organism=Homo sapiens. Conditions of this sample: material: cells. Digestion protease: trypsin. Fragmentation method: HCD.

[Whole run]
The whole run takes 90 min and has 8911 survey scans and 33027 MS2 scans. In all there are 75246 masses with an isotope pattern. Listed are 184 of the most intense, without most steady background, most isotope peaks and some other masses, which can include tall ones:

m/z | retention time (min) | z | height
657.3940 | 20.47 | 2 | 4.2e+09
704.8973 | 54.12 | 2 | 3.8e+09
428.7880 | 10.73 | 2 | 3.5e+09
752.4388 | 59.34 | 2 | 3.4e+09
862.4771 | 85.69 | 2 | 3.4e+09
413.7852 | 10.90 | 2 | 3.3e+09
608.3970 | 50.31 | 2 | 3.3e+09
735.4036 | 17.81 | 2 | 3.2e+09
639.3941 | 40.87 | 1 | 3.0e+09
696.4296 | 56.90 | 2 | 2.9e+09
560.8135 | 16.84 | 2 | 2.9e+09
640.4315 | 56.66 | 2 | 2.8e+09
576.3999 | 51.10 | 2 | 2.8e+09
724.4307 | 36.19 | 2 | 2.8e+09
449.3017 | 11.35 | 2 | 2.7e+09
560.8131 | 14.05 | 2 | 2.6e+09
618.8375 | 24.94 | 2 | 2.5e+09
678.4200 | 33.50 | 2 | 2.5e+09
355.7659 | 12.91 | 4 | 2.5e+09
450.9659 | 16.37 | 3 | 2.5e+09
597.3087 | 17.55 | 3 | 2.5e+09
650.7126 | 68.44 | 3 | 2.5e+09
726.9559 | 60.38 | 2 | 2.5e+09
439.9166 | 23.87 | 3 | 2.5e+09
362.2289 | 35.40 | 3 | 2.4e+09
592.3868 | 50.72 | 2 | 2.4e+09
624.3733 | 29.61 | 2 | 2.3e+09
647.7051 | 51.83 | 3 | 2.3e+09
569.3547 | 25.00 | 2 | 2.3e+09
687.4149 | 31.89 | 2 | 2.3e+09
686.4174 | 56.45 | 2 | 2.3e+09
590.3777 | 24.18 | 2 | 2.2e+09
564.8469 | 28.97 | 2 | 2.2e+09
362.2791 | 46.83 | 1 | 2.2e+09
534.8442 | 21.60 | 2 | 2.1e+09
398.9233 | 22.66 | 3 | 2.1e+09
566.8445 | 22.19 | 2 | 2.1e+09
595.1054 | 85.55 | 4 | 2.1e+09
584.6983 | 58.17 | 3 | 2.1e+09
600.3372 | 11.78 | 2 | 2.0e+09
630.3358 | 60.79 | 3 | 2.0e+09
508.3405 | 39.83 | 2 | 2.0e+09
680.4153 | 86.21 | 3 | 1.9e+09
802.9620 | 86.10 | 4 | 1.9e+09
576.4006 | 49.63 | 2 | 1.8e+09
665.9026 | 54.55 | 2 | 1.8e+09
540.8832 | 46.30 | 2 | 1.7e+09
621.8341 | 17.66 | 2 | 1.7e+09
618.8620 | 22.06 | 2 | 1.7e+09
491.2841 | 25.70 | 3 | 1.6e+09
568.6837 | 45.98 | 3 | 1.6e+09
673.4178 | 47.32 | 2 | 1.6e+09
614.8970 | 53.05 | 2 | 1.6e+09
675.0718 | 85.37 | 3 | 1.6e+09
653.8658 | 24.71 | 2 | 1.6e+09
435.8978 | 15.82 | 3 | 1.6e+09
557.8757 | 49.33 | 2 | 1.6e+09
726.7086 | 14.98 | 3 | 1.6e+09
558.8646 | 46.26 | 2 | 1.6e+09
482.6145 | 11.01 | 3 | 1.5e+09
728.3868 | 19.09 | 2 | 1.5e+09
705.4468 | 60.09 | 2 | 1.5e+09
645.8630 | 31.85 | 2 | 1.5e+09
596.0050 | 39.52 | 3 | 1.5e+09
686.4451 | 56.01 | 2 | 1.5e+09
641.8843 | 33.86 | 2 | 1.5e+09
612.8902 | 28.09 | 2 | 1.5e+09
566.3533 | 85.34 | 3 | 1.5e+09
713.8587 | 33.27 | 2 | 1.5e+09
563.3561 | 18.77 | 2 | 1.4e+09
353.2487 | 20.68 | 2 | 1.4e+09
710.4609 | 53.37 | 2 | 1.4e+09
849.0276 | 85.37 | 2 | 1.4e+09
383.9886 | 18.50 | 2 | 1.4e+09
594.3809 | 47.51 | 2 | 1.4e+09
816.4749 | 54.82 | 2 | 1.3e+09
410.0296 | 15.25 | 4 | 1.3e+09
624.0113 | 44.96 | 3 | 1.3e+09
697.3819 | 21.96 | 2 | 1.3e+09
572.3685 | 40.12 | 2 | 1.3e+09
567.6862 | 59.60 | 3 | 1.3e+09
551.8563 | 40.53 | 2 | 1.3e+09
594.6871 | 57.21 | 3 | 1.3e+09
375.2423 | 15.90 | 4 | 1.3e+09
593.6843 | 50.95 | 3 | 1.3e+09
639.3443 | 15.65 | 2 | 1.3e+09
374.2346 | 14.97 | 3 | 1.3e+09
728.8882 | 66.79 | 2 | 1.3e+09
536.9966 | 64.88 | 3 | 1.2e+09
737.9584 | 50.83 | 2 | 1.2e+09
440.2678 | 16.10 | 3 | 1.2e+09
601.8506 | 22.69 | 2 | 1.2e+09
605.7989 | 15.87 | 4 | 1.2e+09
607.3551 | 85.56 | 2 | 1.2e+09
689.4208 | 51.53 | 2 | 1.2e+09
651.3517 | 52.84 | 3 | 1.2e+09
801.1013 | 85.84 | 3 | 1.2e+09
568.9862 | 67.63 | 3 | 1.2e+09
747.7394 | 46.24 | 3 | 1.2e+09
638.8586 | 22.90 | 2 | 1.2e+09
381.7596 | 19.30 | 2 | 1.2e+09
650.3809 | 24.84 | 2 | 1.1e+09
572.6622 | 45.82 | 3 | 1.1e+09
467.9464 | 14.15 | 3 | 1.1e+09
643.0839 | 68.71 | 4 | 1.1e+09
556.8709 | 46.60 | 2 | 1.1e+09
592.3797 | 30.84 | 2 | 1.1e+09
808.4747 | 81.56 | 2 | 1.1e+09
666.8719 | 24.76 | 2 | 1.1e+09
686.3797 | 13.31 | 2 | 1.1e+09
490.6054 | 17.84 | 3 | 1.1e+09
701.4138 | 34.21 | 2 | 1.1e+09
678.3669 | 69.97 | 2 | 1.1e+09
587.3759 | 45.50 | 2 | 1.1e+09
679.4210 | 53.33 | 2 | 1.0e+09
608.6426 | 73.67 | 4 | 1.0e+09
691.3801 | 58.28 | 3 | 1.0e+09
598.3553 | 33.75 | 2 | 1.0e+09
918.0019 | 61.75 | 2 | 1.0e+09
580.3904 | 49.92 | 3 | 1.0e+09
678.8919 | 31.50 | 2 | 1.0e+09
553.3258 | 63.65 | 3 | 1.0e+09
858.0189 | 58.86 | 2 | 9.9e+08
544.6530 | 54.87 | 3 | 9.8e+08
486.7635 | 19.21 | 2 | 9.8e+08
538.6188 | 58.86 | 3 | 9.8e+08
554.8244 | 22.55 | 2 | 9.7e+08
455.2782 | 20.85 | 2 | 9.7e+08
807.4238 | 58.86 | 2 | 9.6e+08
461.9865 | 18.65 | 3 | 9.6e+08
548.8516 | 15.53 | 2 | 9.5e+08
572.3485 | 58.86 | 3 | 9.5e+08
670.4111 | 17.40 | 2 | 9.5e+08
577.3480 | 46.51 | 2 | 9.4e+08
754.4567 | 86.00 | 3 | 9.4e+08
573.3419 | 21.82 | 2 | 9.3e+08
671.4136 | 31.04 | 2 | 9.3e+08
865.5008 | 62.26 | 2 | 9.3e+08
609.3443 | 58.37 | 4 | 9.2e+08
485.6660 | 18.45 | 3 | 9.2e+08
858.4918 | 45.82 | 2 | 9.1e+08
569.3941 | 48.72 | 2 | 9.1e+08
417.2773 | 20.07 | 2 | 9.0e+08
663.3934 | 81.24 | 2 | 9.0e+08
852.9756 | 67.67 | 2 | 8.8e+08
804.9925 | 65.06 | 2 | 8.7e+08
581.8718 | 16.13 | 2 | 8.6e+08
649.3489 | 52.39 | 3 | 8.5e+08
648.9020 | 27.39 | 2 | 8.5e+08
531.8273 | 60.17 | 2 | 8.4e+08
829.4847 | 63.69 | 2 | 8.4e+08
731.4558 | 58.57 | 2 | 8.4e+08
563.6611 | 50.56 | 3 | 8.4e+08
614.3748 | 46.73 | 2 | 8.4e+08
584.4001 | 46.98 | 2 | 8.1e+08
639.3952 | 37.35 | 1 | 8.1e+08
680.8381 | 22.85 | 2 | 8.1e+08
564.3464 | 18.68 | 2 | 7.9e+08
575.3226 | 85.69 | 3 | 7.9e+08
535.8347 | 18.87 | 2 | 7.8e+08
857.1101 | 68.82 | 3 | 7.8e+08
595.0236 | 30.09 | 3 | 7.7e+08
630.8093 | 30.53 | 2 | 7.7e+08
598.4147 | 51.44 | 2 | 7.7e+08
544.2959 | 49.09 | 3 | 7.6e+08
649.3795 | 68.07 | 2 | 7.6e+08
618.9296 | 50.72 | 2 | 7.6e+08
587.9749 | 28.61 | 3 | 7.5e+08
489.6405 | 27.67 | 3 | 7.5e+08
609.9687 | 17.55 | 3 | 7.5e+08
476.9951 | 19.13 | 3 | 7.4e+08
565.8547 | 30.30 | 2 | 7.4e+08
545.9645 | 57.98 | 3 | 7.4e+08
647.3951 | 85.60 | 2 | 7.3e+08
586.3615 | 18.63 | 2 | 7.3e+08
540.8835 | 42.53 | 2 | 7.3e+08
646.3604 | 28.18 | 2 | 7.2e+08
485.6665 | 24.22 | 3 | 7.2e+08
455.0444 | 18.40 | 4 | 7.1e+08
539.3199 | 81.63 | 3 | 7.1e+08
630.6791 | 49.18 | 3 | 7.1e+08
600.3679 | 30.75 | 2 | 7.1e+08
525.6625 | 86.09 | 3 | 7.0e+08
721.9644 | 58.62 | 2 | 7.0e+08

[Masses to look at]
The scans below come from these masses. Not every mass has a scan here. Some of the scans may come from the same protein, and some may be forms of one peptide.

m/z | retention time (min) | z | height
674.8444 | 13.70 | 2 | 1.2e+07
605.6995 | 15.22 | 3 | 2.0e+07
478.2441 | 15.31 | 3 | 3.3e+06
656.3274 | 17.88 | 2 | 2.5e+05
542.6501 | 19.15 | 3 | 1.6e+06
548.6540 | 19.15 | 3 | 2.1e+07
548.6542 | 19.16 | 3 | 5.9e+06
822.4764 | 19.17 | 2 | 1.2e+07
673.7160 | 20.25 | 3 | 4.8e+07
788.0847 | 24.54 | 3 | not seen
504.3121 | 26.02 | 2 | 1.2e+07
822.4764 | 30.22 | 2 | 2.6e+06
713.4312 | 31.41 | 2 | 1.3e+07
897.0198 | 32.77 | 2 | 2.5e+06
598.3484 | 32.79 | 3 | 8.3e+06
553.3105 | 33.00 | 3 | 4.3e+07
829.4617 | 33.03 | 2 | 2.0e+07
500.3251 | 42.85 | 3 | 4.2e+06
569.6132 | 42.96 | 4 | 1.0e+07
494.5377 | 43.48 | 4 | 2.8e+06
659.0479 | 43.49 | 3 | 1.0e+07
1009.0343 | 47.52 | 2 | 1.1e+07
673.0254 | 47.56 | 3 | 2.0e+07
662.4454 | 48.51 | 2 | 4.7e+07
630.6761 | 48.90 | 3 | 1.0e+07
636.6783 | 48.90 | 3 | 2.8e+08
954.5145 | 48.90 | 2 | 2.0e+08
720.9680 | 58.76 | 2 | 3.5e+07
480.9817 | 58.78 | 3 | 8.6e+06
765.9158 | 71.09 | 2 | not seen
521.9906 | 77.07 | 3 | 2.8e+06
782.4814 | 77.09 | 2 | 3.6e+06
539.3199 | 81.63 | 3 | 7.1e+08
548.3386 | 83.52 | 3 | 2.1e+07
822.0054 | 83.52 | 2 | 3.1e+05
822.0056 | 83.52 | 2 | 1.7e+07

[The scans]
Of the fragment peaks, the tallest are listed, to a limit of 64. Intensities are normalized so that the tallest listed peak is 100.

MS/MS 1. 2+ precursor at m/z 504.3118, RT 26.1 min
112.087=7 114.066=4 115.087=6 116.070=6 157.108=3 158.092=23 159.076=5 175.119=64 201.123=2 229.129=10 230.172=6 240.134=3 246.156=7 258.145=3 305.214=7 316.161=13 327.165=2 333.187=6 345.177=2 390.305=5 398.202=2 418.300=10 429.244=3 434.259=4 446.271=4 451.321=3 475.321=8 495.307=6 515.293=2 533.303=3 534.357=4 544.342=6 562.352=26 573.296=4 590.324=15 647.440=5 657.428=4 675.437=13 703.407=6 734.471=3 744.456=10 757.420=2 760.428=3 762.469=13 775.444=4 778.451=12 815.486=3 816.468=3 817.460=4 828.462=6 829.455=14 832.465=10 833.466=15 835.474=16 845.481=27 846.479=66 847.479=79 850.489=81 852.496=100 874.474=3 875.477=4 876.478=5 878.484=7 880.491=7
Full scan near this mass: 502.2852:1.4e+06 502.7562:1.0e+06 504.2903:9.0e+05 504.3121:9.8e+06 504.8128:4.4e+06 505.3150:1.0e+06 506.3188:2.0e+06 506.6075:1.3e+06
Suggested sequence: [TMTpro]-LGSLSAR
Reliability: high
Competing matches: -
From: Centrosomal protein of 170 kDa (CEP170, Q5SW79) (or a close relative)
Peak annotations: 112.087 = immonium R-NH3, 157.108 = y1-H2O, 158.092 = y1-NH3, 175.119 = y1, 229.129 = y2-NH3, 240.134 = GSL-H2O internal, 246.156 = y2, 258.145 = GSL internal, 305.214 = tag ion, 316.161 = y3-NH3, 333.187 = y3, 345.177 = GSLS internal, 390.305 = a1, 418.300 = b1, 429.244 = y4-NH3, 446.271 = y4, 475.321 = b2, 495.307 = parent-H2O^2, 515.293 = y5-H2O, 533.303 = y5, 534.357 = a3, 544.342 = b3-H2O, 562.352 = b3, 573.296 = y6-NH3, 590.324 = y6, 647.440 = a4, 657.428 = b4-H2O, 675.437 = b4, 734.471 = a5, 744.456 = b5-H2O, 762.469 = b5, 815.486 = b6-H2O

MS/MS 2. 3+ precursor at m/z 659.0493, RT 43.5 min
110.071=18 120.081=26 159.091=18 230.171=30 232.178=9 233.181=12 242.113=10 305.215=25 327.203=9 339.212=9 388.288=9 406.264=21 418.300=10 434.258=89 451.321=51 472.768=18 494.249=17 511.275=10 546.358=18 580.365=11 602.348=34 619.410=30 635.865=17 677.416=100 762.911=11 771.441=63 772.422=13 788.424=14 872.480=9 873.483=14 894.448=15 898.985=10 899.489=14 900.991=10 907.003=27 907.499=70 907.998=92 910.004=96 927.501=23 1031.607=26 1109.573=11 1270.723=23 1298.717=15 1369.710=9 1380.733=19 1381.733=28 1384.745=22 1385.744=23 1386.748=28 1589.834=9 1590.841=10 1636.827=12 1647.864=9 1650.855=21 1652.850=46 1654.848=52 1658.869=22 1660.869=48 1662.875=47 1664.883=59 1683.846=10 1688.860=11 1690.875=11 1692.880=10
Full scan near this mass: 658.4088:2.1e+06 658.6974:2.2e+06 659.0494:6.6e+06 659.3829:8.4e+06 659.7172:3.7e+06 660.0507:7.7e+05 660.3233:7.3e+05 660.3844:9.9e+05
Suggested sequence: [TMTpro]-EPAWRPSGIPEK[TMTpro]
Reliability: high
Competing matches: -
From: Polyamine-modulated factor 1 (PMF1, Q6P1K2)
Peak annotations: 159.091 = immonium W, 242.113 = PSG internal, 305.215 = tag ion, 339.212 = y3^2, 406.264 = a1, 434.258 = b1, 451.321 = y1, 472.768 = b5^2, 511.275 = PAWR internal, 580.365 = y2, 602.348 = b3, 677.416 = y3, 762.911 = b11^2, 771.441 = y11^2, 788.424 = b4, 927.501 = b5-NH3, 1031.607 = y7, 1270.723 = a9, 1298.717 = b9

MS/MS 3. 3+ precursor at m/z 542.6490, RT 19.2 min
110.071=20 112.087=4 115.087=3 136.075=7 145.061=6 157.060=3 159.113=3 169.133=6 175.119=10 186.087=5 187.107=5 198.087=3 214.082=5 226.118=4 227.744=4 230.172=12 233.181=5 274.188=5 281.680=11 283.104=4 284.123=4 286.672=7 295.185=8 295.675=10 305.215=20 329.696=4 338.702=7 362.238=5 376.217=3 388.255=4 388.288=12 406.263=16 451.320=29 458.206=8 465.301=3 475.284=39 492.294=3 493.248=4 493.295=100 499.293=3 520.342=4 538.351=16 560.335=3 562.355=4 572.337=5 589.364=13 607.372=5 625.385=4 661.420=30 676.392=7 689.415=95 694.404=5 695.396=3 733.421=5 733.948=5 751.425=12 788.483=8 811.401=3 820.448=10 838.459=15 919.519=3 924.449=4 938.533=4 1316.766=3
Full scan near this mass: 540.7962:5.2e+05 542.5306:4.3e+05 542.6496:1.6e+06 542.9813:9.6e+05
Suggested sequence: [TMTpro]-TSPVVSGS[Dehydrated]SSK[TMTpro]
Reliability: low
Competing matches: [TMTpro]-TSPVVSGSS[Dehydrated]SK[TMTpro] - low
From: Centrosomal protein of 170 kDa (CEP170, Q5SW79)
Peak annotations under the best match: 145.061 = SG internal, 157.060 = S[Dehydrated]S internal, 159.113 = VS-CO internal, 187.107 = VS internal, 214.082 = SGS[Dehydrated] internal, 305.215 = tag ion, 338.702 = y4-H2O^2, 376.217 = y5^2, 406.263 = b1, 451.320 = y1, 465.301 = a2, 475.284 = b2-H2O, 493.295 = b2, 520.342 = y2-H2O, 538.351 = y2, 562.355 = a3, 572.337 = b3-H2O, 607.372 = y3-H2O, 625.385 = y3, 661.420 = a4, 676.392 = y4-H2O, 689.415 = b4, 694.404 = y4, 733.421 = y5-H2O, 751.425 = y5, 788.483 = b5, 820.448 = y6-H2O, 838.459 = y6, 919.519 = y7-H2O

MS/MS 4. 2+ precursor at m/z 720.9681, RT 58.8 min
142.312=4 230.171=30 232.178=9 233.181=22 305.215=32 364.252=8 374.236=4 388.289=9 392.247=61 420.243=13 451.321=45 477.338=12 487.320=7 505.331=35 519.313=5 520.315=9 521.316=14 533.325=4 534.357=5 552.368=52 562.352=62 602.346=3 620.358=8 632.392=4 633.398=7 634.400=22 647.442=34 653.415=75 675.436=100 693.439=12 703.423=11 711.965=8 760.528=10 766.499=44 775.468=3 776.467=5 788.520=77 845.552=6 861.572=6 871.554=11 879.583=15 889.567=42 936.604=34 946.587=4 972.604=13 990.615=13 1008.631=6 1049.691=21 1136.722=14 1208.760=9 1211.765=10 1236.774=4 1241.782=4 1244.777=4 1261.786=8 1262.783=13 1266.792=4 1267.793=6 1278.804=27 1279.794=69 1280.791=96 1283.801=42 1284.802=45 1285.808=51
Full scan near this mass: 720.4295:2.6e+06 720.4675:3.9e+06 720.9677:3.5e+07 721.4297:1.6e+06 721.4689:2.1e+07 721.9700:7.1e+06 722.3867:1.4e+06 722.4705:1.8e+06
Suggested sequence: [TMTpro]-SLGLLTTK[TMTpro]
Reliability: high
Competing matches: -
From: Transcription factor E2F4 (E2F4, Q16254) (or a close relative)
Peak annotations: 305.215 = tag ion, 364.252 = a1, 392.247 = b1, 451.321 = y1, 477.338 = a2, 487.320 = b2-H2O, 505.331 = b2, 534.357 = a3, 552.368 = y2, 562.352 = b3, 647.442 = a4, 653.415 = y3, 675.436 = b4, 711.965 = parent-H2O^2, 760.528 = a5, 766.499 = y4, 788.520 = b5, 861.572 = y5-H2O, 871.554 = b6-H2O, 879.583 = y5, 889.567 = b6, 936.604 = y6, 972.604 = b7-H2O, 990.615 = b7, 1049.691 = y7

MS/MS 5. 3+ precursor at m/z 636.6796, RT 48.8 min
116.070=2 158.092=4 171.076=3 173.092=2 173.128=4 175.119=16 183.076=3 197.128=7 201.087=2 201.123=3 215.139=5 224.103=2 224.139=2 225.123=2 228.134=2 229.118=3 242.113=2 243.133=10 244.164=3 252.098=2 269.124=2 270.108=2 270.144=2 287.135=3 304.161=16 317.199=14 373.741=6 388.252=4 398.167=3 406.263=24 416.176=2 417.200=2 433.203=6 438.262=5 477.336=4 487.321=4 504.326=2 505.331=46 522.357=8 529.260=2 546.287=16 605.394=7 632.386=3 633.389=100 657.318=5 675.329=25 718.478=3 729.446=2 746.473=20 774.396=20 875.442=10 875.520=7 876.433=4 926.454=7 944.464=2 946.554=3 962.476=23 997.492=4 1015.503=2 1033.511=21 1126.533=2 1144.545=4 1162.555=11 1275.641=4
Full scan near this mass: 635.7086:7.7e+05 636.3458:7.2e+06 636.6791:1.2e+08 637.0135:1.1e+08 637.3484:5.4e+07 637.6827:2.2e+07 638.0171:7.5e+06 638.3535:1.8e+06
Suggested sequence: [TMTpro]-TVQIEASTVEIEER
Reliability: high
Competing matches: -
From: Septin-2 (SEPTIN2, Q15019)
Peak annotations: 158.092 = y1-NH3, 173.092 = EA-CO internal, 173.128 = TV-CO internal, 175.119 = y1, 183.076 = EA-H2O internal, 201.087 = EA internal, 201.123 = TV internal, 215.139 = IE-CO internal, 225.123 = IE-H2O internal, 228.134 = VQ internal, 229.118 = VE internal, 243.133 = IE internal, 287.135 = y2-NH3, 304.161 = y2, 406.263 = b1, 416.176 = y3-NH3, 417.200 = STVE internal, 433.203 = y3, 477.336 = a2, 487.321 = b2-H2O, 505.331 = b2, 529.260 = y4-NH3, 546.287 = y4, 605.394 = a3, 633.389 = b3, 657.318 = y5-H2O, 675.329 = y5, 718.478 = a4, 729.446 = b4-NH3, 746.473 = b4, 774.396 = y6, 875.442 = y7, 875.520 = b5, 944.464 = y8-H2O, 946.554 = b6, 962.476 = y8, 1015.503 = y9-H2O, 1033.511 = y9, 1144.545 = y10-H2O, 1162.555 = y10, 1275.641 = y11

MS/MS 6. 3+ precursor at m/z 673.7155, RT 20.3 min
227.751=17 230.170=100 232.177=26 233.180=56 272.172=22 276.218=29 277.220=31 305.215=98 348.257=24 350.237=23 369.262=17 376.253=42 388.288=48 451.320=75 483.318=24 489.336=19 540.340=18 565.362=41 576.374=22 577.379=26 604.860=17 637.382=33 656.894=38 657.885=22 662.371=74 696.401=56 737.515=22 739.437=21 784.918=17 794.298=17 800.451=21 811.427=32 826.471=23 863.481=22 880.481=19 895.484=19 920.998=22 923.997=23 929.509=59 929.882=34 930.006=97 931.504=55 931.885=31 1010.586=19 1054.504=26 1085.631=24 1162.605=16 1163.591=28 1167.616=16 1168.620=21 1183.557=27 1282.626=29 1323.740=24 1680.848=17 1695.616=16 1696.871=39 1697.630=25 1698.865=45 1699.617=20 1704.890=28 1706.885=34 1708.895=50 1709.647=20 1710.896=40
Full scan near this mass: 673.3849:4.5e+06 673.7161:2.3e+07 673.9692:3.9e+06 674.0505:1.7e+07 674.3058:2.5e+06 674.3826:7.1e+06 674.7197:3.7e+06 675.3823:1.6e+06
Suggested sequence: [TMTpro]-K[TMTpro]VENEDMNK[TMTpro]
Reliability: high
Competing matches: -
From: Septin-2 (SEPTIN2, Q15019)
Peak annotations: 305.215 = tag ion, 369.262 = b1^2, 451.320 = y1, 483.318 = b3^2, 540.340 = b4^2, 565.362 = y2, 604.860 = b5^2, 662.371 = b6^2, 696.401 = y3, 737.515 = b1, 784.918 = b8^2, 811.427 = y4, 1054.504 = y6, 1183.557 = y7, 1282.626 = y8, 1323.740 = b6

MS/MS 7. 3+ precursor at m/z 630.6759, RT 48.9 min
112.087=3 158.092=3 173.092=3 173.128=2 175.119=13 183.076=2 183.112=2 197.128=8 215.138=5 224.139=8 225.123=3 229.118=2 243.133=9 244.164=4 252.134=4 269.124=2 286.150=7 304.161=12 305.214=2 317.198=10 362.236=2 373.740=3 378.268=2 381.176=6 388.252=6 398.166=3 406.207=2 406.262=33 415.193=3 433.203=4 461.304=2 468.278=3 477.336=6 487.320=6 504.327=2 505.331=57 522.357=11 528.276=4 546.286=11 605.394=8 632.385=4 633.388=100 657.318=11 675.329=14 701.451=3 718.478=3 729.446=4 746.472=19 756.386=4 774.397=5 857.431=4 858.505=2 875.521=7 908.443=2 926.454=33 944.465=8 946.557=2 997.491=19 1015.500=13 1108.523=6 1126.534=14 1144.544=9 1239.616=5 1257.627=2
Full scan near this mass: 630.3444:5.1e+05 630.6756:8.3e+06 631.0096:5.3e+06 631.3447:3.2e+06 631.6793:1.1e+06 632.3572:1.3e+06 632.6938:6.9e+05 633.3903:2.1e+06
Against scan 5, this peptide measures about 18.01 Da lighter. Shared peaks include scan 5's b5, b6, y1, y2, y3, y4, y5 and y6. Moved by the same mass: that scan's y7 to 857.431, y8 to 944.465, y9 to 1015.500, y10 to 1144.544, y11 to 1257.627.
Suggested sequence: [TMTpro]-TVQIEAST[Dehydrated]VEIEER
Reliability: medium
Competing matches: -
From: Septin-2 (SEPTIN2, Q15019), if the peptide is right
Peak annotations: 112.087 = immonium R-NH3, 158.092 = y1-NH3, 175.119 = y1, 183.112 = T[Dehydrated]V internal, 215.138 = IE-CO internal, 225.123 = IE-H2O internal, 229.118 = VE internal, 243.133 = IE internal, 286.150 = y2-H2O, 304.161 = y2, 305.214 = tag ion, 378.268 = a1, 406.262 = b1, 415.193 = y3-H2O, 433.203 = y3, 477.336 = a2, 487.320 = b2-H2O, 505.331 = b2, 528.276 = y4-H2O, 546.286 = y4, 605.394 = a3, 633.388 = b3, 657.318 = y5-H2O, 675.329 = y5, 718.478 = a4, 729.446 = b4-NH3, 746.472 = b4, 756.386 = y6-H2O, 774.397 = y6, 857.431 = y7, 875.521 = b5, 926.454 = y8-H2O, 944.465 = y8, 946.557 = b6, 997.491 = y9-H2O, 1015.500 = y9, 1126.534 = y10-H2O, 1144.544 = y10, 1239.616 = y11-H2O, 1257.627 = y11

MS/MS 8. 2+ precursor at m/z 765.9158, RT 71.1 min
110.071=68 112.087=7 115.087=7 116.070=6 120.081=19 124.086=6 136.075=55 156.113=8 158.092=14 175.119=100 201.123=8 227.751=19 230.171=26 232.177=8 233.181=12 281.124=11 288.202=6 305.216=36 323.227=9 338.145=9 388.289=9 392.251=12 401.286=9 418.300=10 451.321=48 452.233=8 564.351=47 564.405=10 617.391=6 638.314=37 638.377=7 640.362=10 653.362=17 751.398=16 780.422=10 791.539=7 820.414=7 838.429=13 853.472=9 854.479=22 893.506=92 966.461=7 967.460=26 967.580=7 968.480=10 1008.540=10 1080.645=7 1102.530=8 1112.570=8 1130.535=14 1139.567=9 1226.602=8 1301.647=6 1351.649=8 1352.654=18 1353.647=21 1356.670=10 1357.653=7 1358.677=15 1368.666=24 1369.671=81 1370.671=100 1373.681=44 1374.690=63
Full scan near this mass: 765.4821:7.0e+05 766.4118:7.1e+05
Suggested sequence: [TMTpro]-SMDLSEYIIR
Reliability: fairly high
Competing matches: -
From: RNA cytidine acetyltransferase (NAT10, Q9H0A0)
Peak annotations: 112.087 = immonium R-NH3, 136.075 = immonium Y, 158.092 = y1-NH3, 175.119 = y1, 288.202 = y2, 305.216 = tag ion, 392.251 = b1, 401.286 = y3, 564.351 = y4, 638.314 = b3, 751.398 = b4, 780.422 = y6, 820.414 = b5-H2O, 838.429 = b5, 893.506 = y7, 967.460 = b6, 1008.540 = y8, 1130.535 = b7, 1139.567 = y9

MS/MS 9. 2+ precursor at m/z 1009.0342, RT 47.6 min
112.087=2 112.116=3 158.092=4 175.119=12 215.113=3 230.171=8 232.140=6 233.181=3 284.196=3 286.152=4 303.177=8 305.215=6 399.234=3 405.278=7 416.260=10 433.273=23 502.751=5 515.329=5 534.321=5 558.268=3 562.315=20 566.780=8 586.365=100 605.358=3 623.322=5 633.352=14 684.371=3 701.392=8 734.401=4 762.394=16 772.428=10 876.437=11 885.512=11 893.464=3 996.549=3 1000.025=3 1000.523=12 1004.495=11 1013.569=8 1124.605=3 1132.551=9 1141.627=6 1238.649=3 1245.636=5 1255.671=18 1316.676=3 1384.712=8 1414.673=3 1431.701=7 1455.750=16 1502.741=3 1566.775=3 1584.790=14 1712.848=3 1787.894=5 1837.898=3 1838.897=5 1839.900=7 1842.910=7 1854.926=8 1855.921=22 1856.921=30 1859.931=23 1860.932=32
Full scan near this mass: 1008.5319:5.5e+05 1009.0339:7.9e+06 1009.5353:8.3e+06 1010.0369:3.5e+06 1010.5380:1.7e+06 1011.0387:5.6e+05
Suggested sequence: [TMTpro]-QEAENQQLADAVLAGR
Reliability: high
Competing matches: -
From: Polyamine-modulated factor 1 (PMF1, Q6P1K2)
Peak annotations: 112.087 = immonium R-NH3, 158.092 = y1-NH3, 175.119 = y1, 215.113 = y2-NH3, 232.140 = y2, 284.196 = AVL internal, 286.152 = y3-NH3, 303.177 = y3, 305.215 = tag ion, 399.234 = y4-NH3, 405.278 = a1, 416.260 = y4, 433.273 = b1, 515.329 = y5, 534.321 = a2, 562.315 = b2, 586.365 = y6, 605.358 = a3, 633.352 = b3, 684.371 = y7-NH3, 701.392 = y7, 734.401 = a4, 762.394 = b4, 772.428 = y8, 876.437 = b5, 885.512 = y9, 996.549 = y10-NH3, 1000.025 = parent-H2O^2, 1000.523 = parent-NH3^2, 1004.495 = b6, 1013.569 = y10, 1124.605 = y11-NH3, 1132.551 = b7, 1141.627 = y11, 1238.649 = y12-NH3, 1245.636 = b8, 1255.671 = y12, 1316.676 = b9, 1384.712 = y13, 1414.673 = b10-NH3, 1431.701 = b10, 1455.750 = y14, 1502.741 = b11, 1566.775 = y15-H2O, 1584.790 = y15

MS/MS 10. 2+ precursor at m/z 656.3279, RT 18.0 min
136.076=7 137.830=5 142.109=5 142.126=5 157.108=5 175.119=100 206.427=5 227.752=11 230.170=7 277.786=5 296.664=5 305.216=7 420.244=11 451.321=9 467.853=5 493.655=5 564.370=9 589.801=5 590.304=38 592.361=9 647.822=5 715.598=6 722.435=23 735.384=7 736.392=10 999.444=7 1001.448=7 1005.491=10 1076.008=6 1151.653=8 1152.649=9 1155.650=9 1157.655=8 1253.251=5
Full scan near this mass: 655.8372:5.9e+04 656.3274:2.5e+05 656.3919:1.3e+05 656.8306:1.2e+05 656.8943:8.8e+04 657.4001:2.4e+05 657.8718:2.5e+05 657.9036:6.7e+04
Suggested sequence: no reliable match

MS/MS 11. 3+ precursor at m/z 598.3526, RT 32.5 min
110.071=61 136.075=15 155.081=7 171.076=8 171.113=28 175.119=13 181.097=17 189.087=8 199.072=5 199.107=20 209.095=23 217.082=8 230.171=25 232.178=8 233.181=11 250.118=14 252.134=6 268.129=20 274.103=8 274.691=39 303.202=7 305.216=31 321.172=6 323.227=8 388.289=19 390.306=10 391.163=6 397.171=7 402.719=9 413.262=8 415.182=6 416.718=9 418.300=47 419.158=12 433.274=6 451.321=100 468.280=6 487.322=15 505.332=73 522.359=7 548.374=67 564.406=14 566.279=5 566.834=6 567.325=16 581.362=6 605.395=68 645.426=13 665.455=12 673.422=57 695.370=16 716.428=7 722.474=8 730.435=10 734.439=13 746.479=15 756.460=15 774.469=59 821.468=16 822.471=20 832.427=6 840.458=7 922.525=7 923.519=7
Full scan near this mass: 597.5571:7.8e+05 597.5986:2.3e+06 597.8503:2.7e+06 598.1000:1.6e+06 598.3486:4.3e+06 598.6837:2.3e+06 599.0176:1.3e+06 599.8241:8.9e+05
Suggested sequence: [TMTpro]-LSPATPTSEGPK[TMTpro]
Reliability: fairly high
Competing matches: -
From: Zinc finger protein 687 (ZNF687, Q8N1G0)
Peak annotations: 155.081 = GP internal, 171.076 = TS-H2O internal, 171.113 = TP-CO internal, 181.097 = TP-H2O internal, 189.087 = TS internal, 199.072 = SE-H2O internal, 199.107 = TP internal, 217.082 = SE internal, 274.103 = SEG internal, 274.691 = y2^2, 303.202 = y3^2, 305.216 = tag ion, 390.306 = a1, 415.182 = PTSE internal, 418.300 = b1, 451.321 = y1, 487.322 = b2-H2O, 505.332 = b2, 548.374 = y2, 605.395 = y3, 645.426 = a4, 673.422 = b4, 716.428 = y4-H2O, 734.439 = y4, 746.479 = a5, 756.460 = b5-H2O, 774.469 = b5, 821.468 = y5, 922.525 = y6

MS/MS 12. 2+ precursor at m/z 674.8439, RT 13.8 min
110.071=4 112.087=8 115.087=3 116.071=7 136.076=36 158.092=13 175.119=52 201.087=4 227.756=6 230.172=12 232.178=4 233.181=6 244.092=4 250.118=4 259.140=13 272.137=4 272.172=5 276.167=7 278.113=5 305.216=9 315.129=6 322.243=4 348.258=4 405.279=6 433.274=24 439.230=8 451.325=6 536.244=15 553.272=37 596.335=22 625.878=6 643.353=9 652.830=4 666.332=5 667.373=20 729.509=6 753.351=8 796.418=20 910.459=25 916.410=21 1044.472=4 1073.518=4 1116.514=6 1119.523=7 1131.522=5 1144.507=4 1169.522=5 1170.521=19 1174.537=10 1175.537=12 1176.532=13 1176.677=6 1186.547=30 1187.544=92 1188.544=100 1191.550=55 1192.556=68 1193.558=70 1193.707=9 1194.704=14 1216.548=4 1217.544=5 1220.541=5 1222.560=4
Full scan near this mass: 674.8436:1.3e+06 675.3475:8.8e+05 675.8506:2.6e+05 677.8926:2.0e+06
Suggested sequence: [TMTpro]-QYAENYTR
Reliability: high
Competing matches: -
From: Leucine-rich repeat flightless-interacting protein 2 (LRRFIP2, Q9Y608)
Peak annotations: 112.087 = immonium R-NH3, 136.076 = immonium Y, 158.092 = y1-NH3, 175.119 = y1, 259.140 = y2-NH3, 276.167 = y2, 305.216 = tag ion, 315.129 = AEN internal, 405.279 = a1, 433.274 = b1, 439.230 = y3, 536.244 = y4-NH3, 553.272 = y4, 596.335 = b2, 666.332 = parent-NH3^2, 667.373 = b3, 753.351 = y6, 796.418 = b4, 910.459 = b5, 916.410 = y7, 1073.518 = b6

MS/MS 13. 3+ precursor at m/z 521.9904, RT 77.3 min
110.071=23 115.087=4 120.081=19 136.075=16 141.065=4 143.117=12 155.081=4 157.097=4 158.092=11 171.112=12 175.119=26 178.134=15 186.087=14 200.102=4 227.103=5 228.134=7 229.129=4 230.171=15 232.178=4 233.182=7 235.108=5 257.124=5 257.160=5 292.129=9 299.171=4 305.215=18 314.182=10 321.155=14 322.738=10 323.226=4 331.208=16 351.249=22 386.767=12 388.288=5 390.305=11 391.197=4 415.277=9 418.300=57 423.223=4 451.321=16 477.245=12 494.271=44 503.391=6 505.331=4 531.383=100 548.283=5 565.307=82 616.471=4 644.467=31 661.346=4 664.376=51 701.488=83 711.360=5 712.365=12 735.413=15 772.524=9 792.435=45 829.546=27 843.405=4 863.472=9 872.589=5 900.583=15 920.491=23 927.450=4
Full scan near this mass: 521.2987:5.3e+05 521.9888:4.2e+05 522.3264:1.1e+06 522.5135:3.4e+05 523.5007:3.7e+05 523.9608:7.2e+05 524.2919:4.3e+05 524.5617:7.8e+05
Suggested sequence: [TMTpro]-LLLGAGAVAYGVR
Reliability: high
Competing matches: -
From: Prohibitin-2 (PHB2, Q99623)
Peak annotations: 136.075 = immonium Y, 143.117 = LG-CO internal, 157.097 = GV internal, 158.092 = y1-NH3, 171.112 = LG internal, 175.119 = y1, 186.087 = GAG internal, 200.102 = AGA internal, 228.134 = GAV internal, 235.108 = AY internal, 257.124 = GAGA internal, 257.160 = y2-NH3, 292.129 = AYG internal, 299.171 = LGAG internal, 305.215 = tag ion, 314.182 = y3-NH3, 331.208 = y3, 390.305 = a1, 391.197 = VAYG internal, 418.300 = b1, 477.245 = y4-NH3, 494.271 = y4, 503.391 = a2, 531.383 = b2, 548.283 = y5-NH3, 565.307 = y5, 616.471 = a3, 644.467 = b3, 664.376 = y6, 701.488 = b4, 735.413 = y7, 772.524 = b5, 792.435 = y8, 829.546 = b6, 863.472 = y9, 872.589 = a7, 900.583 = b7, 920.491 = y10

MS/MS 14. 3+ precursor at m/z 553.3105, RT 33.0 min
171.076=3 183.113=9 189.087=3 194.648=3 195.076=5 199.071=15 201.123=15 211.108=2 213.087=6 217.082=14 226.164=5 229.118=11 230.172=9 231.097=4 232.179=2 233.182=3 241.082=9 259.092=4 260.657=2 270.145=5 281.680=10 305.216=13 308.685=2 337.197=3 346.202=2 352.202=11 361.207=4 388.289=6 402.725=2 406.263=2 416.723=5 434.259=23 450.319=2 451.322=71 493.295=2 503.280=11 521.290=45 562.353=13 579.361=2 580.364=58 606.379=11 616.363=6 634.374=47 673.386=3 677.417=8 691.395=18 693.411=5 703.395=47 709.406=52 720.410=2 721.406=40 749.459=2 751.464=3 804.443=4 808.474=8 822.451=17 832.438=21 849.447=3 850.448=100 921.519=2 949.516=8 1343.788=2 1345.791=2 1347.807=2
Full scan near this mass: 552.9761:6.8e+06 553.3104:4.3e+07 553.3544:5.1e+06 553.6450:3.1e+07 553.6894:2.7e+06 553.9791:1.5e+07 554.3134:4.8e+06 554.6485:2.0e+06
Suggested sequence: [TMTpro]-ESLSEVEEK[TMTpro]
Reliability: high
Competing matches: -
From: Leucine-rich repeat flightless-interacting protein 2 (LRRFIP2, Q9Y608)
Peak annotations: 183.113 = SL-H2O internal, 189.087 = SE-CO internal, 199.071 = SE-H2O internal, 201.123 = SL internal, 211.108 = EV-H2O internal, 217.082 = SE internal, 226.164 = y1^2, 229.118 = EV internal, 231.097 = EE-CO internal, 241.082 = EE-H2O internal, 259.092 = EE internal, 281.680 = y2-H2O^2, 305.216 = tag ion, 346.202 = y3-H2O^2, 406.263 = a1, 434.259 = b1, 451.322 = y1, 493.295 = a2, 503.280 = b2-H2O, 521.290 = b2, 562.353 = y2-H2O, 580.364 = y2, 606.379 = a3, 616.363 = b3-H2O, 634.374 = b3, 691.395 = y3-H2O, 693.411 = a4, 703.395 = b4-H2O, 709.406 = y3, 721.406 = b4, 808.474 = y4, 822.451 = a5, 832.438 = b5-H2O, 850.448 = b5, 921.519 = a6, 949.516 = b6

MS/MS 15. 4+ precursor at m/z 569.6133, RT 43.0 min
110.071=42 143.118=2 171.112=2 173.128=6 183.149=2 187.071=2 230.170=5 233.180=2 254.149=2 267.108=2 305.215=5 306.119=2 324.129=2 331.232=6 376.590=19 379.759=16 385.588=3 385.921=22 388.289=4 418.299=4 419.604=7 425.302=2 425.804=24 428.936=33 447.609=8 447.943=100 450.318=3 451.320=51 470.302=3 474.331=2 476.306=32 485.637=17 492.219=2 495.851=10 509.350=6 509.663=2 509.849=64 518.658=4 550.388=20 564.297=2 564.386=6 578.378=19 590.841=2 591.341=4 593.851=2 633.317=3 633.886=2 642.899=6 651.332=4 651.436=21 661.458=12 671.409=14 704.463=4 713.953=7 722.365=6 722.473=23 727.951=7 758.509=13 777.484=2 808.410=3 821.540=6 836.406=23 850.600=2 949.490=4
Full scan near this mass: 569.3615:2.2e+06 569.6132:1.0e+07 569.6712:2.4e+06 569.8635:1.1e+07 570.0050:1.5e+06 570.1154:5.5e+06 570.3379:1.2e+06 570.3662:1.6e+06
Suggested sequence: [TMTpro]-LK[TMTpro]PAHEGLVATVK[TMTpro]
Reliability: high
Competing matches: -
From: Nuclear receptor corepressor 2 (NCOR2, Q9Y618)
Peak annotations: 110.071 = immonium H, 143.118 = GL-CO internal, 171.112 = GL internal, 187.071 = EG internal, 267.108 = HE internal, 305.215 = tag ion, 306.119 = HEG-H2O internal, 324.129 = HEG internal, 385.921 = b5^3, 418.299 = b1, 425.804 = b2^2, 428.936 = b6^3, 447.943 = b7^3, 451.320 = y1, 474.331 = b3^2, 485.637 = b8^3, 492.219 = PAHEG internal, 509.849 = b4^2, 518.658 = b9^3, 550.388 = y2, 578.378 = b5^2, 642.899 = b6^2, 651.436 = y3, 671.409 = b7^2, 704.463 = y4-H2O, 722.473 = y4, 727.951 = b8^2, 777.484 = b9^2, 821.540 = y5, 850.600 = b2

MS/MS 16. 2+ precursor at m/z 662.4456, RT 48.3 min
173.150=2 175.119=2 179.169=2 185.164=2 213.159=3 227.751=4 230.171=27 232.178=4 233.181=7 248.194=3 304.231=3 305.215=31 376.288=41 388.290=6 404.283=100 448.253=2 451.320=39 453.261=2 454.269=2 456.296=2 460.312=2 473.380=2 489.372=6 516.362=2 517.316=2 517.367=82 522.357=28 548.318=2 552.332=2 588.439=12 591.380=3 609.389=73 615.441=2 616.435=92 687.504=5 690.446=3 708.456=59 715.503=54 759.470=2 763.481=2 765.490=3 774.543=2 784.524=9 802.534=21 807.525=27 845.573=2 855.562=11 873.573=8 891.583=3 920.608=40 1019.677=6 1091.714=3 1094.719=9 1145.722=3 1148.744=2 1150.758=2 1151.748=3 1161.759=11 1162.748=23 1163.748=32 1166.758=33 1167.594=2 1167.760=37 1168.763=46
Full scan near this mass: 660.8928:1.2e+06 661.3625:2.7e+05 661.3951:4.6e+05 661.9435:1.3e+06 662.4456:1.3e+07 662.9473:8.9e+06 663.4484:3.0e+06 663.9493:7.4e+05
Suggested sequence: [TMTpro]-VLVVSAK[TMTpro]
Reliability: high
Competing matches: -
From: BolA-like protein 2 (BOLA2, Q9H3K6)
Peak annotations: 185.164 = LV-CO internal, 213.159 = LV internal, 305.215 = tag ion, 376.288 = a1, 404.283 = b1, 451.320 = y1, 489.372 = a2, 517.367 = b2, 522.357 = y2, 588.439 = a3, 591.380 = y3-H2O, 609.389 = y3, 616.435 = b3, 687.504 = a4, 690.446 = y4-H2O, 708.456 = y4, 715.503 = b4, 774.543 = a5, 784.524 = b5-H2O, 802.534 = b5, 807.525 = y5, 845.573 = a6, 855.562 = b6-H2O, 873.573 = b6, 920.608 = y6

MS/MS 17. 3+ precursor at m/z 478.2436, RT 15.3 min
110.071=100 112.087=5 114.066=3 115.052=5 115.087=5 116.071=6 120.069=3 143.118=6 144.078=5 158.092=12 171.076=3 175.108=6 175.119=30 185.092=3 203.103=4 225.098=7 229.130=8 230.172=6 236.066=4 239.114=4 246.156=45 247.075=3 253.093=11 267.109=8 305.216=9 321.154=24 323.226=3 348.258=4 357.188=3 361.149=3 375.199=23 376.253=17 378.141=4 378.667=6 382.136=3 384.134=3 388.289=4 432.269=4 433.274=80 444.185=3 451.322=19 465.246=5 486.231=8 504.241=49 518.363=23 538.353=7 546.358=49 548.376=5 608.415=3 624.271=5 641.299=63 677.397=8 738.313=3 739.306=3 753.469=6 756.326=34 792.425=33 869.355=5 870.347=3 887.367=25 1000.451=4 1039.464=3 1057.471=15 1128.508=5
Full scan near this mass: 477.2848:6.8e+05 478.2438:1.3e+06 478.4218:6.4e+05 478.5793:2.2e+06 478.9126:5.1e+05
Suggested sequence: [TMTpro]-AGIMDHEEAR
Reliability: high
Competing matches: -
From: Small ribosomal subunit protein uS8 (RPS15A, P62244)
Peak annotations: 110.071 = immonium H, 112.087 = immonium R-NH3, 158.092 = y1-NH3, 175.119 = y1, 225.098 = DH-CO internal, 229.130 = y2-NH3, 239.114 = HE-CO internal, 246.156 = y2, 247.075 = MD internal, 253.093 = DH internal, 267.109 = HE internal, 305.216 = tag ion, 321.154 = y5^2, 348.258 = a1, 357.188 = y3-H2O, 375.199 = y3, 376.253 = b1, 378.667 = y6^2, 382.136 = DHE internal, 384.134 = MDH internal, 433.274 = b2, 444.185 = y7^2, 465.246 = b6^2, 486.231 = y4-H2O, 504.241 = y4, 518.363 = a3, 546.358 = b3, 624.271 = y5-NH3, 641.299 = y5, 677.397 = b4, 738.313 = y6-H2O, 739.306 = y6-NH3, 756.326 = y6, 792.425 = b5, 869.355 = y7-H2O, 870.347 = y7-NH3, 887.367 = y7, 1000.451 = y8, 1039.464 = y9-H2O, 1057.471 = y9

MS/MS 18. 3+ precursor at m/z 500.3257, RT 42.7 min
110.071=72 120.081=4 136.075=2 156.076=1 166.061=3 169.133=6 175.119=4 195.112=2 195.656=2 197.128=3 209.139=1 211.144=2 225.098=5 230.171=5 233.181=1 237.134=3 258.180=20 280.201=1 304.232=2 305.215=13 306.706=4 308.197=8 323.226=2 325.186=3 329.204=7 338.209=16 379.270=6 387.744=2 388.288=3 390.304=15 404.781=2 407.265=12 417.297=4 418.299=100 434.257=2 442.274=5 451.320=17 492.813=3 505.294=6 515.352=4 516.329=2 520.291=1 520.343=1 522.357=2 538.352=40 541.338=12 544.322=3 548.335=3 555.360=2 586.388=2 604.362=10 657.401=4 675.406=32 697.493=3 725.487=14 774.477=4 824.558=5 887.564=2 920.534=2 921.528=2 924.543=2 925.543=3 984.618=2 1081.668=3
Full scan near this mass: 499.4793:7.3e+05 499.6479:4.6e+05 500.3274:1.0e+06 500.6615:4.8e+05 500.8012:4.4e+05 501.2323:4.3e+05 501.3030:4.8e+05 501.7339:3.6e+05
Suggested sequence: [TMTpro]-IPPLVHSK[TMTpro]
Reliability: high
Competing matches: -
From: Centrosomal protein of 170 kDa (CEP170, Q5SW79) (or a close relative)
Peak annotations: 110.071 = immonium H, 195.112 = PP internal, 209.139 = VH-CO internal, 211.144 = PL internal, 225.098 = HS internal, 237.134 = VH internal, 305.215 = tag ion, 308.197 = PPL internal, 329.204 = y3-H2O^2, 338.209 = y3^2, 387.744 = y4^2, 390.304 = a1, 407.265 = PPLV internal, 418.299 = b1, 451.320 = y1, 492.813 = y6^2, 515.352 = b2, 520.343 = y2-H2O, 538.352 = y2, 541.338 = y7^2, 544.322 = PPLVH internal, 657.401 = y3-H2O, 675.406 = y3, 697.493 = a4, 725.487 = b4, 774.477 = y4, 824.558 = b5, 887.564 = y5, 984.618 = y6, 1081.668 = y7

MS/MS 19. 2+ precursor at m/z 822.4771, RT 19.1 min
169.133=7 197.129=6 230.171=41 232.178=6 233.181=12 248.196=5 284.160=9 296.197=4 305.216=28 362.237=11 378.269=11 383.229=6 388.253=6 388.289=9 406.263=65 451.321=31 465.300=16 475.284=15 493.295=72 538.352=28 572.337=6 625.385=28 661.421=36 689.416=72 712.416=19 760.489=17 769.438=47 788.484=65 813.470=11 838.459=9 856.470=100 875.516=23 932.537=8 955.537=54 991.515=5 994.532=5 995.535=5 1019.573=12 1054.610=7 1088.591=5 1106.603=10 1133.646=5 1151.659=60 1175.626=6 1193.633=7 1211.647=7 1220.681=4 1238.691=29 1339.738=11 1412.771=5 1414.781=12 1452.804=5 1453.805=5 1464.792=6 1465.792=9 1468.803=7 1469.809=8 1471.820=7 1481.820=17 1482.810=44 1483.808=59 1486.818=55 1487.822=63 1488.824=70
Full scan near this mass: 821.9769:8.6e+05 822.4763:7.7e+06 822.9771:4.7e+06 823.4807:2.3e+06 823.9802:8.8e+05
Suggested sequence: [TMTpro]-TSPVVSGSSSK[TMTpro]
Reliability: high
Competing matches: -
From: Centrosomal protein of 170 kDa (CEP170, Q5SW79)
Peak annotations: 169.133 = PV-CO internal, 197.129 = PV internal, 284.160 = SPV internal, 296.197 = PVV internal, 305.216 = tag ion, 378.269 = a1, 383.229 = SPVV internal, 406.263 = b1, 451.321 = y1, 465.300 = a2, 475.284 = b2-H2O, 493.295 = b2, 538.352 = y2, 572.337 = b3-H2O, 625.385 = y3, 661.421 = a4, 689.416 = b4, 712.416 = y4, 760.489 = a5, 769.438 = y5, 788.484 = b5, 813.470 = parent-H2O^2, 838.459 = y6-H2O, 856.470 = y6, 875.516 = b6, 932.537 = b7, 955.537 = y7, 1019.573 = b8, 1054.610 = y8, 1088.591 = b9-H2O, 1106.603 = b9, 1133.646 = y9-H2O, 1151.659 = y9, 1175.626 = b10-H2O, 1193.633 = b10, 1220.681 = y10-H2O, 1238.691 = y10

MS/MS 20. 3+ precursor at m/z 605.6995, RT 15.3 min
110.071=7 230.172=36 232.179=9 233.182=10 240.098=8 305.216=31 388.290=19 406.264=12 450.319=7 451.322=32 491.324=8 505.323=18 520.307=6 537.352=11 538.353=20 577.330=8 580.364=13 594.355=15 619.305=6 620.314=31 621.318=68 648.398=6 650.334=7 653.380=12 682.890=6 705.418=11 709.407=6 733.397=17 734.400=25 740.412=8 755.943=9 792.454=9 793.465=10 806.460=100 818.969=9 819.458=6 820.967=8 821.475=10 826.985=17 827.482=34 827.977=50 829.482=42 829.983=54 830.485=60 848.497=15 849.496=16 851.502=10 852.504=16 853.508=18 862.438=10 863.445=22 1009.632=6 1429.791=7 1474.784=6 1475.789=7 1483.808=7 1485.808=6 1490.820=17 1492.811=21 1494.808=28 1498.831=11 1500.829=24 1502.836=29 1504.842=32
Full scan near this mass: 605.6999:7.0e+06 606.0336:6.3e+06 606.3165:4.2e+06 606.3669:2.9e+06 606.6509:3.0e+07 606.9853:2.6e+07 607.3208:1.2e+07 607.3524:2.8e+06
Suggested sequence: [TMTpro]-TNGK[TMTpro]PEEK[TMTpro]
Reliability: high
Competing matches: -
From: Centrosomal protein of 170 kDa (CEP170, Q5SW79)
Peak annotations: 305.216 = tag ion, 406.264 = b1, 451.322 = y1, 505.323 = b4^2, 520.307 = b2, 577.330 = b3, 580.364 = y2, 648.398 = y6^2, 682.890 = b7^2, 705.418 = y7^2, 709.407 = y3, 806.460 = y4, 1009.632 = b4

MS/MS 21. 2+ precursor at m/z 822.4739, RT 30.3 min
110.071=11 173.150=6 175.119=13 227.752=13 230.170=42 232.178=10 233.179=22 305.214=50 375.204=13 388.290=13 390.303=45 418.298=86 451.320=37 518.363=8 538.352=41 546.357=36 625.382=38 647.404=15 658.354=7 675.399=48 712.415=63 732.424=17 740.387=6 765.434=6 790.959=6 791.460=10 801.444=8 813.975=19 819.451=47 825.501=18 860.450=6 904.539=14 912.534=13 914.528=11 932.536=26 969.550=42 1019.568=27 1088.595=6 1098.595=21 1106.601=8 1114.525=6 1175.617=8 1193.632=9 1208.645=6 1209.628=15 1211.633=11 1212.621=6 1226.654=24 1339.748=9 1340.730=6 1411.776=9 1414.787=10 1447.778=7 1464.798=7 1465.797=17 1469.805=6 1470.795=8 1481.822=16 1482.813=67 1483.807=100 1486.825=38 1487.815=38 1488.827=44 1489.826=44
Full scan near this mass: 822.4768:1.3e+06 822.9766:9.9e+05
Suggested sequence: [TMTpro]-LQEGSLSSSK[TMTpro]
Reliability: high
Competing matches: -
From: Nuclear receptor corepressor 2 (NCOR2, Q9Y618)
Peak annotations: 305.214 = tag ion, 390.303 = a1, 418.298 = b1, 451.320 = y1, 518.363 = a2, 538.352 = y2, 546.357 = b2, 625.382 = y3, 647.404 = a3, 675.399 = b3, 712.415 = y4, 732.424 = b4, 791.460 = a5, 801.444 = b5-H2O, 819.451 = b5, 825.501 = y5, 904.539 = a6, 912.534 = y6, 914.528 = b6-H2O, 932.536 = b6, 969.550 = y7, 1019.568 = b7, 1088.595 = b8-H2O, 1098.595 = y8, 1106.601 = b8, 1175.617 = b9-H2O, 1193.632 = b9, 1208.645 = y9-H2O, 1209.628 = y9-NH3, 1226.654 = y9

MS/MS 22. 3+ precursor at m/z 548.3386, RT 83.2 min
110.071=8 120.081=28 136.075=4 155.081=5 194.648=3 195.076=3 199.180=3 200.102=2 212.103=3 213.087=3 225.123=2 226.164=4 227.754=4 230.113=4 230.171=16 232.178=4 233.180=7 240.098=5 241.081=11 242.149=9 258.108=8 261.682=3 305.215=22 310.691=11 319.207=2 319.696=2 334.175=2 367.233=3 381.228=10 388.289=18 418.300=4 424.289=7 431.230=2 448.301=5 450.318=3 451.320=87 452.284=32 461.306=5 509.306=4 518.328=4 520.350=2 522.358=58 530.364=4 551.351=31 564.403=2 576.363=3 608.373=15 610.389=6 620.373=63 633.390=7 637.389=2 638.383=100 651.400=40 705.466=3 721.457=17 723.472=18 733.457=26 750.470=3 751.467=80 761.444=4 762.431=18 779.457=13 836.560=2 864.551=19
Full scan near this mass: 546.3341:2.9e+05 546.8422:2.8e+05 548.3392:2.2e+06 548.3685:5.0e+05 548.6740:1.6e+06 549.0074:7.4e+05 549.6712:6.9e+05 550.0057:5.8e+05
Suggested sequence: [TMTpro]-FVSLLQEAK[TMTpro]
Reliability: high
Competing matches: -
From: Transcription factor E2F4 (E2F4, Q16254) (or a close relative)
Peak annotations: 120.081 = immonium F, 226.164 = y1^2, 230.113 = QE-CO internal, 240.098 = QE-H2O internal, 242.149 = LQ internal, 258.108 = QE internal, 261.682 = y2^2, 305.215 = tag ion, 381.228 = y4-H2O^2, 424.289 = a1, 451.320 = y1, 452.284 = b1, 522.358 = y2, 551.351 = b2, 610.389 = a3, 620.373 = b3-H2O, 633.390 = y3-H2O, 638.383 = b3, 651.400 = y3, 723.472 = a4, 733.457 = b4-H2O, 751.467 = b4, 761.444 = y4-H2O, 762.431 = y4-NH3, 779.457 = y4, 836.560 = a5, 864.551 = b5

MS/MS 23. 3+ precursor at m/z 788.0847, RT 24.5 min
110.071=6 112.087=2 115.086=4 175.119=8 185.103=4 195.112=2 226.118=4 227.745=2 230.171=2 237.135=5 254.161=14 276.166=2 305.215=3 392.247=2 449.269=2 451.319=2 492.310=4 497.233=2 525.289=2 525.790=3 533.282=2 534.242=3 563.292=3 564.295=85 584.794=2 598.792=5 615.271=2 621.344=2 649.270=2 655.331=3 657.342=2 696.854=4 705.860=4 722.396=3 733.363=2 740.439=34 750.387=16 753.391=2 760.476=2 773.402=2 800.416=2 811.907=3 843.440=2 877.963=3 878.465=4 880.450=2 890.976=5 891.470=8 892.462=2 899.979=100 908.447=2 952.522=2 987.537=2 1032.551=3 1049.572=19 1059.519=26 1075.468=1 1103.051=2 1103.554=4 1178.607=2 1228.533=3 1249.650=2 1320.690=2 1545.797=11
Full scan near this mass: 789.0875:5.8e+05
Suggested sequence: [TMTpro]-SGDPRPQAAEPPDHLTITR
Reliability: high
Competing matches: -
From: Centrosomal protein of 170 kDa (CEP170, Q5SW79) (or a close relative)
Peak annotations: 110.071 = immonium H, 112.087 = immonium R-NH3, 175.119 = y1, 195.112 = PP internal, 226.118 = PQ internal, 254.161 = PR internal, 276.166 = y2, 305.215 = tag ion, 392.247 = b1, 449.269 = b2, 497.233 = PQAAE internal, 525.289 = y9^2, 525.790 = y9^2+i, 564.295 = b3, 621.344 = PRPQAA internal, 657.342 = b10^2, 696.854 = b11-H2O^2, 705.860 = b11^2, 740.439 = y6, 773.402 = y14^2, 800.416 = b5-NH3, 811.907 = b13^2, 890.976 = y16-H2O^2, 891.470 = y16-NH3^2, 899.979 = y16^2, 952.522 = y8, 1032.551 = y9-NH3, 1049.572 = y9, 1178.607 = y10, 1249.650 = y11, 1320.690 = y12, 1545.797 = y14

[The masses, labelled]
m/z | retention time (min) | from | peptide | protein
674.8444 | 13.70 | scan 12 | [TMTpro]-QYAENYTR | LRRFIP2
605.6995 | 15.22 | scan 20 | [TMTpro]-TNGK[TMTpro]PEEK[TMTpro] | CEP170
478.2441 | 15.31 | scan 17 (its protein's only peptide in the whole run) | [TMTpro]-AGIMDHEEAR | RPS15A (rests on one peptide)
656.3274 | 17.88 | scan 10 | unassigned | -
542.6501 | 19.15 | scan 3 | [TMTpro]-TSPVVSGS[Dehydrated]SSK[TMTpro] (site uncertain) | CEP170
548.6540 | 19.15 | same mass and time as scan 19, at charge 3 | [TMTpro]-TSPVVSGSSSK[TMTpro] | CEP170
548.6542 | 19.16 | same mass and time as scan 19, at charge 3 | [TMTpro]-TSPVVSGSSSK[TMTpro] | CEP170
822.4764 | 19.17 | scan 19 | [TMTpro]-TSPVVSGSSSK[TMTpro] | CEP170
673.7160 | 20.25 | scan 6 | [TMTpro]-K[TMTpro]VENEDMNK[TMTpro] | SEPTIN2
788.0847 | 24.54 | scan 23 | [TMTpro]-SGDPRPQAAEPPDHLTITR | CEP170 (or a close relative)
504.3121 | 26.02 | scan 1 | [TMTpro]-LGSLSAR | CEP170 (or a close relative)
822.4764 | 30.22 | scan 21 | [TMTpro]-LQEGSLSSSK[TMTpro] | NCOR2
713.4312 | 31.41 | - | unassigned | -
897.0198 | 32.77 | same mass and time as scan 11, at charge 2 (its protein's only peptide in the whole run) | [TMTpro]-LSPATPTSEGPK[TMTpro] | ZNF687 (rests on one peptide)
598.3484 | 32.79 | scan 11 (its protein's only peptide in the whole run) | [TMTpro]-LSPATPTSEGPK[TMTpro] | ZNF687 (rests on one peptide)
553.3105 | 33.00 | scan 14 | [TMTpro]-ESLSEVEEK[TMTpro] | LRRFIP2
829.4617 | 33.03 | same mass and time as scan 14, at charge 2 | [TMTpro]-ESLSEVEEK[TMTpro] | LRRFIP2
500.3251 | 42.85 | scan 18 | [TMTpro]-IPPLVHSK[TMTpro] | CEP170 (or a close relative)
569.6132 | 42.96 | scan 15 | [TMTpro]-LK[TMTpro]PAHEGLVATVK[TMTpro] | NCOR2
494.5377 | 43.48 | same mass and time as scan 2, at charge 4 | [TMTpro]-EPAWRPSGIPEK[TMTpro] | PMF1
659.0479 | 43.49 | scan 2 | [TMTpro]-EPAWRPSGIPEK[TMTpro] | PMF1
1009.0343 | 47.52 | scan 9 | [TMTpro]-QEAENQQLADAVLAGR | PMF1
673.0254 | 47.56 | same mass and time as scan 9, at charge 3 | [TMTpro]-QEAENQQLADAVLAGR | PMF1
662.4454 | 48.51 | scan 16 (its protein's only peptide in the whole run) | [TMTpro]-VLVVSAK[TMTpro] | BOLA2 (rests on one peptide)
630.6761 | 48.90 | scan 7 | [TMTpro]-TVQIEAST[Dehydrated]VEIEER (uncertain) | SEPTIN2, if the peptide is right
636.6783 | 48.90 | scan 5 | [TMTpro]-TVQIEASTVEIEER | SEPTIN2
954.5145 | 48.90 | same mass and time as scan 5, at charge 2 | [TMTpro]-TVQIEASTVEIEER | SEPTIN2
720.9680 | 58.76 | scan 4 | [TMTpro]-SLGLLTTK[TMTpro] | E2F4 (or a close relative)
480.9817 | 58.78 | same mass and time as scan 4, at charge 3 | [TMTpro]-SLGLLTTK[TMTpro] | E2F4 (or a close relative)
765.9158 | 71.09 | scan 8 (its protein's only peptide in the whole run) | [TMTpro]-SMDLSEYIIR | NAT10 (rests on one peptide)
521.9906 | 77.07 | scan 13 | [TMTpro]-LLLGAGAVAYGVR | PHB2
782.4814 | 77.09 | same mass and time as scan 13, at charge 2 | [TMTpro]-LLLGAGAVAYGVR | PHB2
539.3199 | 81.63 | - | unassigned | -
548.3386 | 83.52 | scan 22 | [TMTpro]-FVSLLQEAK[TMTpro] | E2F4 (or a close relative)
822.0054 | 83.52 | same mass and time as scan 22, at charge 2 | [TMTpro]-FVSLLQEAK[TMTpro] | E2F4 (or a close relative)
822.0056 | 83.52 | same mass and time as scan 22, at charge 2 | [TMTpro]-FVSLLQEAK[TMTpro] | E2F4 (or a close relative)

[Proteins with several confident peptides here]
- Scans 1, 3, 18, 19, 20 and 23: 5 peptides of Centrosomal protein of 170 kDa (CEP170, Q5SW79). These scans cover residues 196-203, 1078-1088, 1158-1164, 1368-1375 and 1384-1402 of its 1584 residues. 3 of the peptides could also come from a close relative.
- Scans 2 and 9: 2 peptides of Polyamine-modulated factor 1 (PMF1, Q6P1K2). These scans cover residues 120-131 and 155-170 of its 205 residues.
- Scans 4 and 22: 2 peptides of Transcription factor E2F4 (E2F4, Q16254). These scans cover residues 21-37 of its 413 residues. Each could also come from a close relative.
- Scans 5 and 6: 2 peptides of Septin-2 (SEPTIN2, Q15019). These scans cover residues 78-91 and 310-318 of its 361 residues. Scan 7 may belong here too.
- Scans 12 and 14: 2 peptides of Leucine-rich repeat flightless-interacting protein 2 (LRRFIP2, Q9Y608). These scans cover residues 299-306 and 370-378 of its 721 residues.
- Scans 15 and 21: 2 peptides of Nuclear receptor corepressor 2 (NCOR2, Q9Y618). These scans cover residues 1407-1419 and 1569-1578 of its 2514 residues.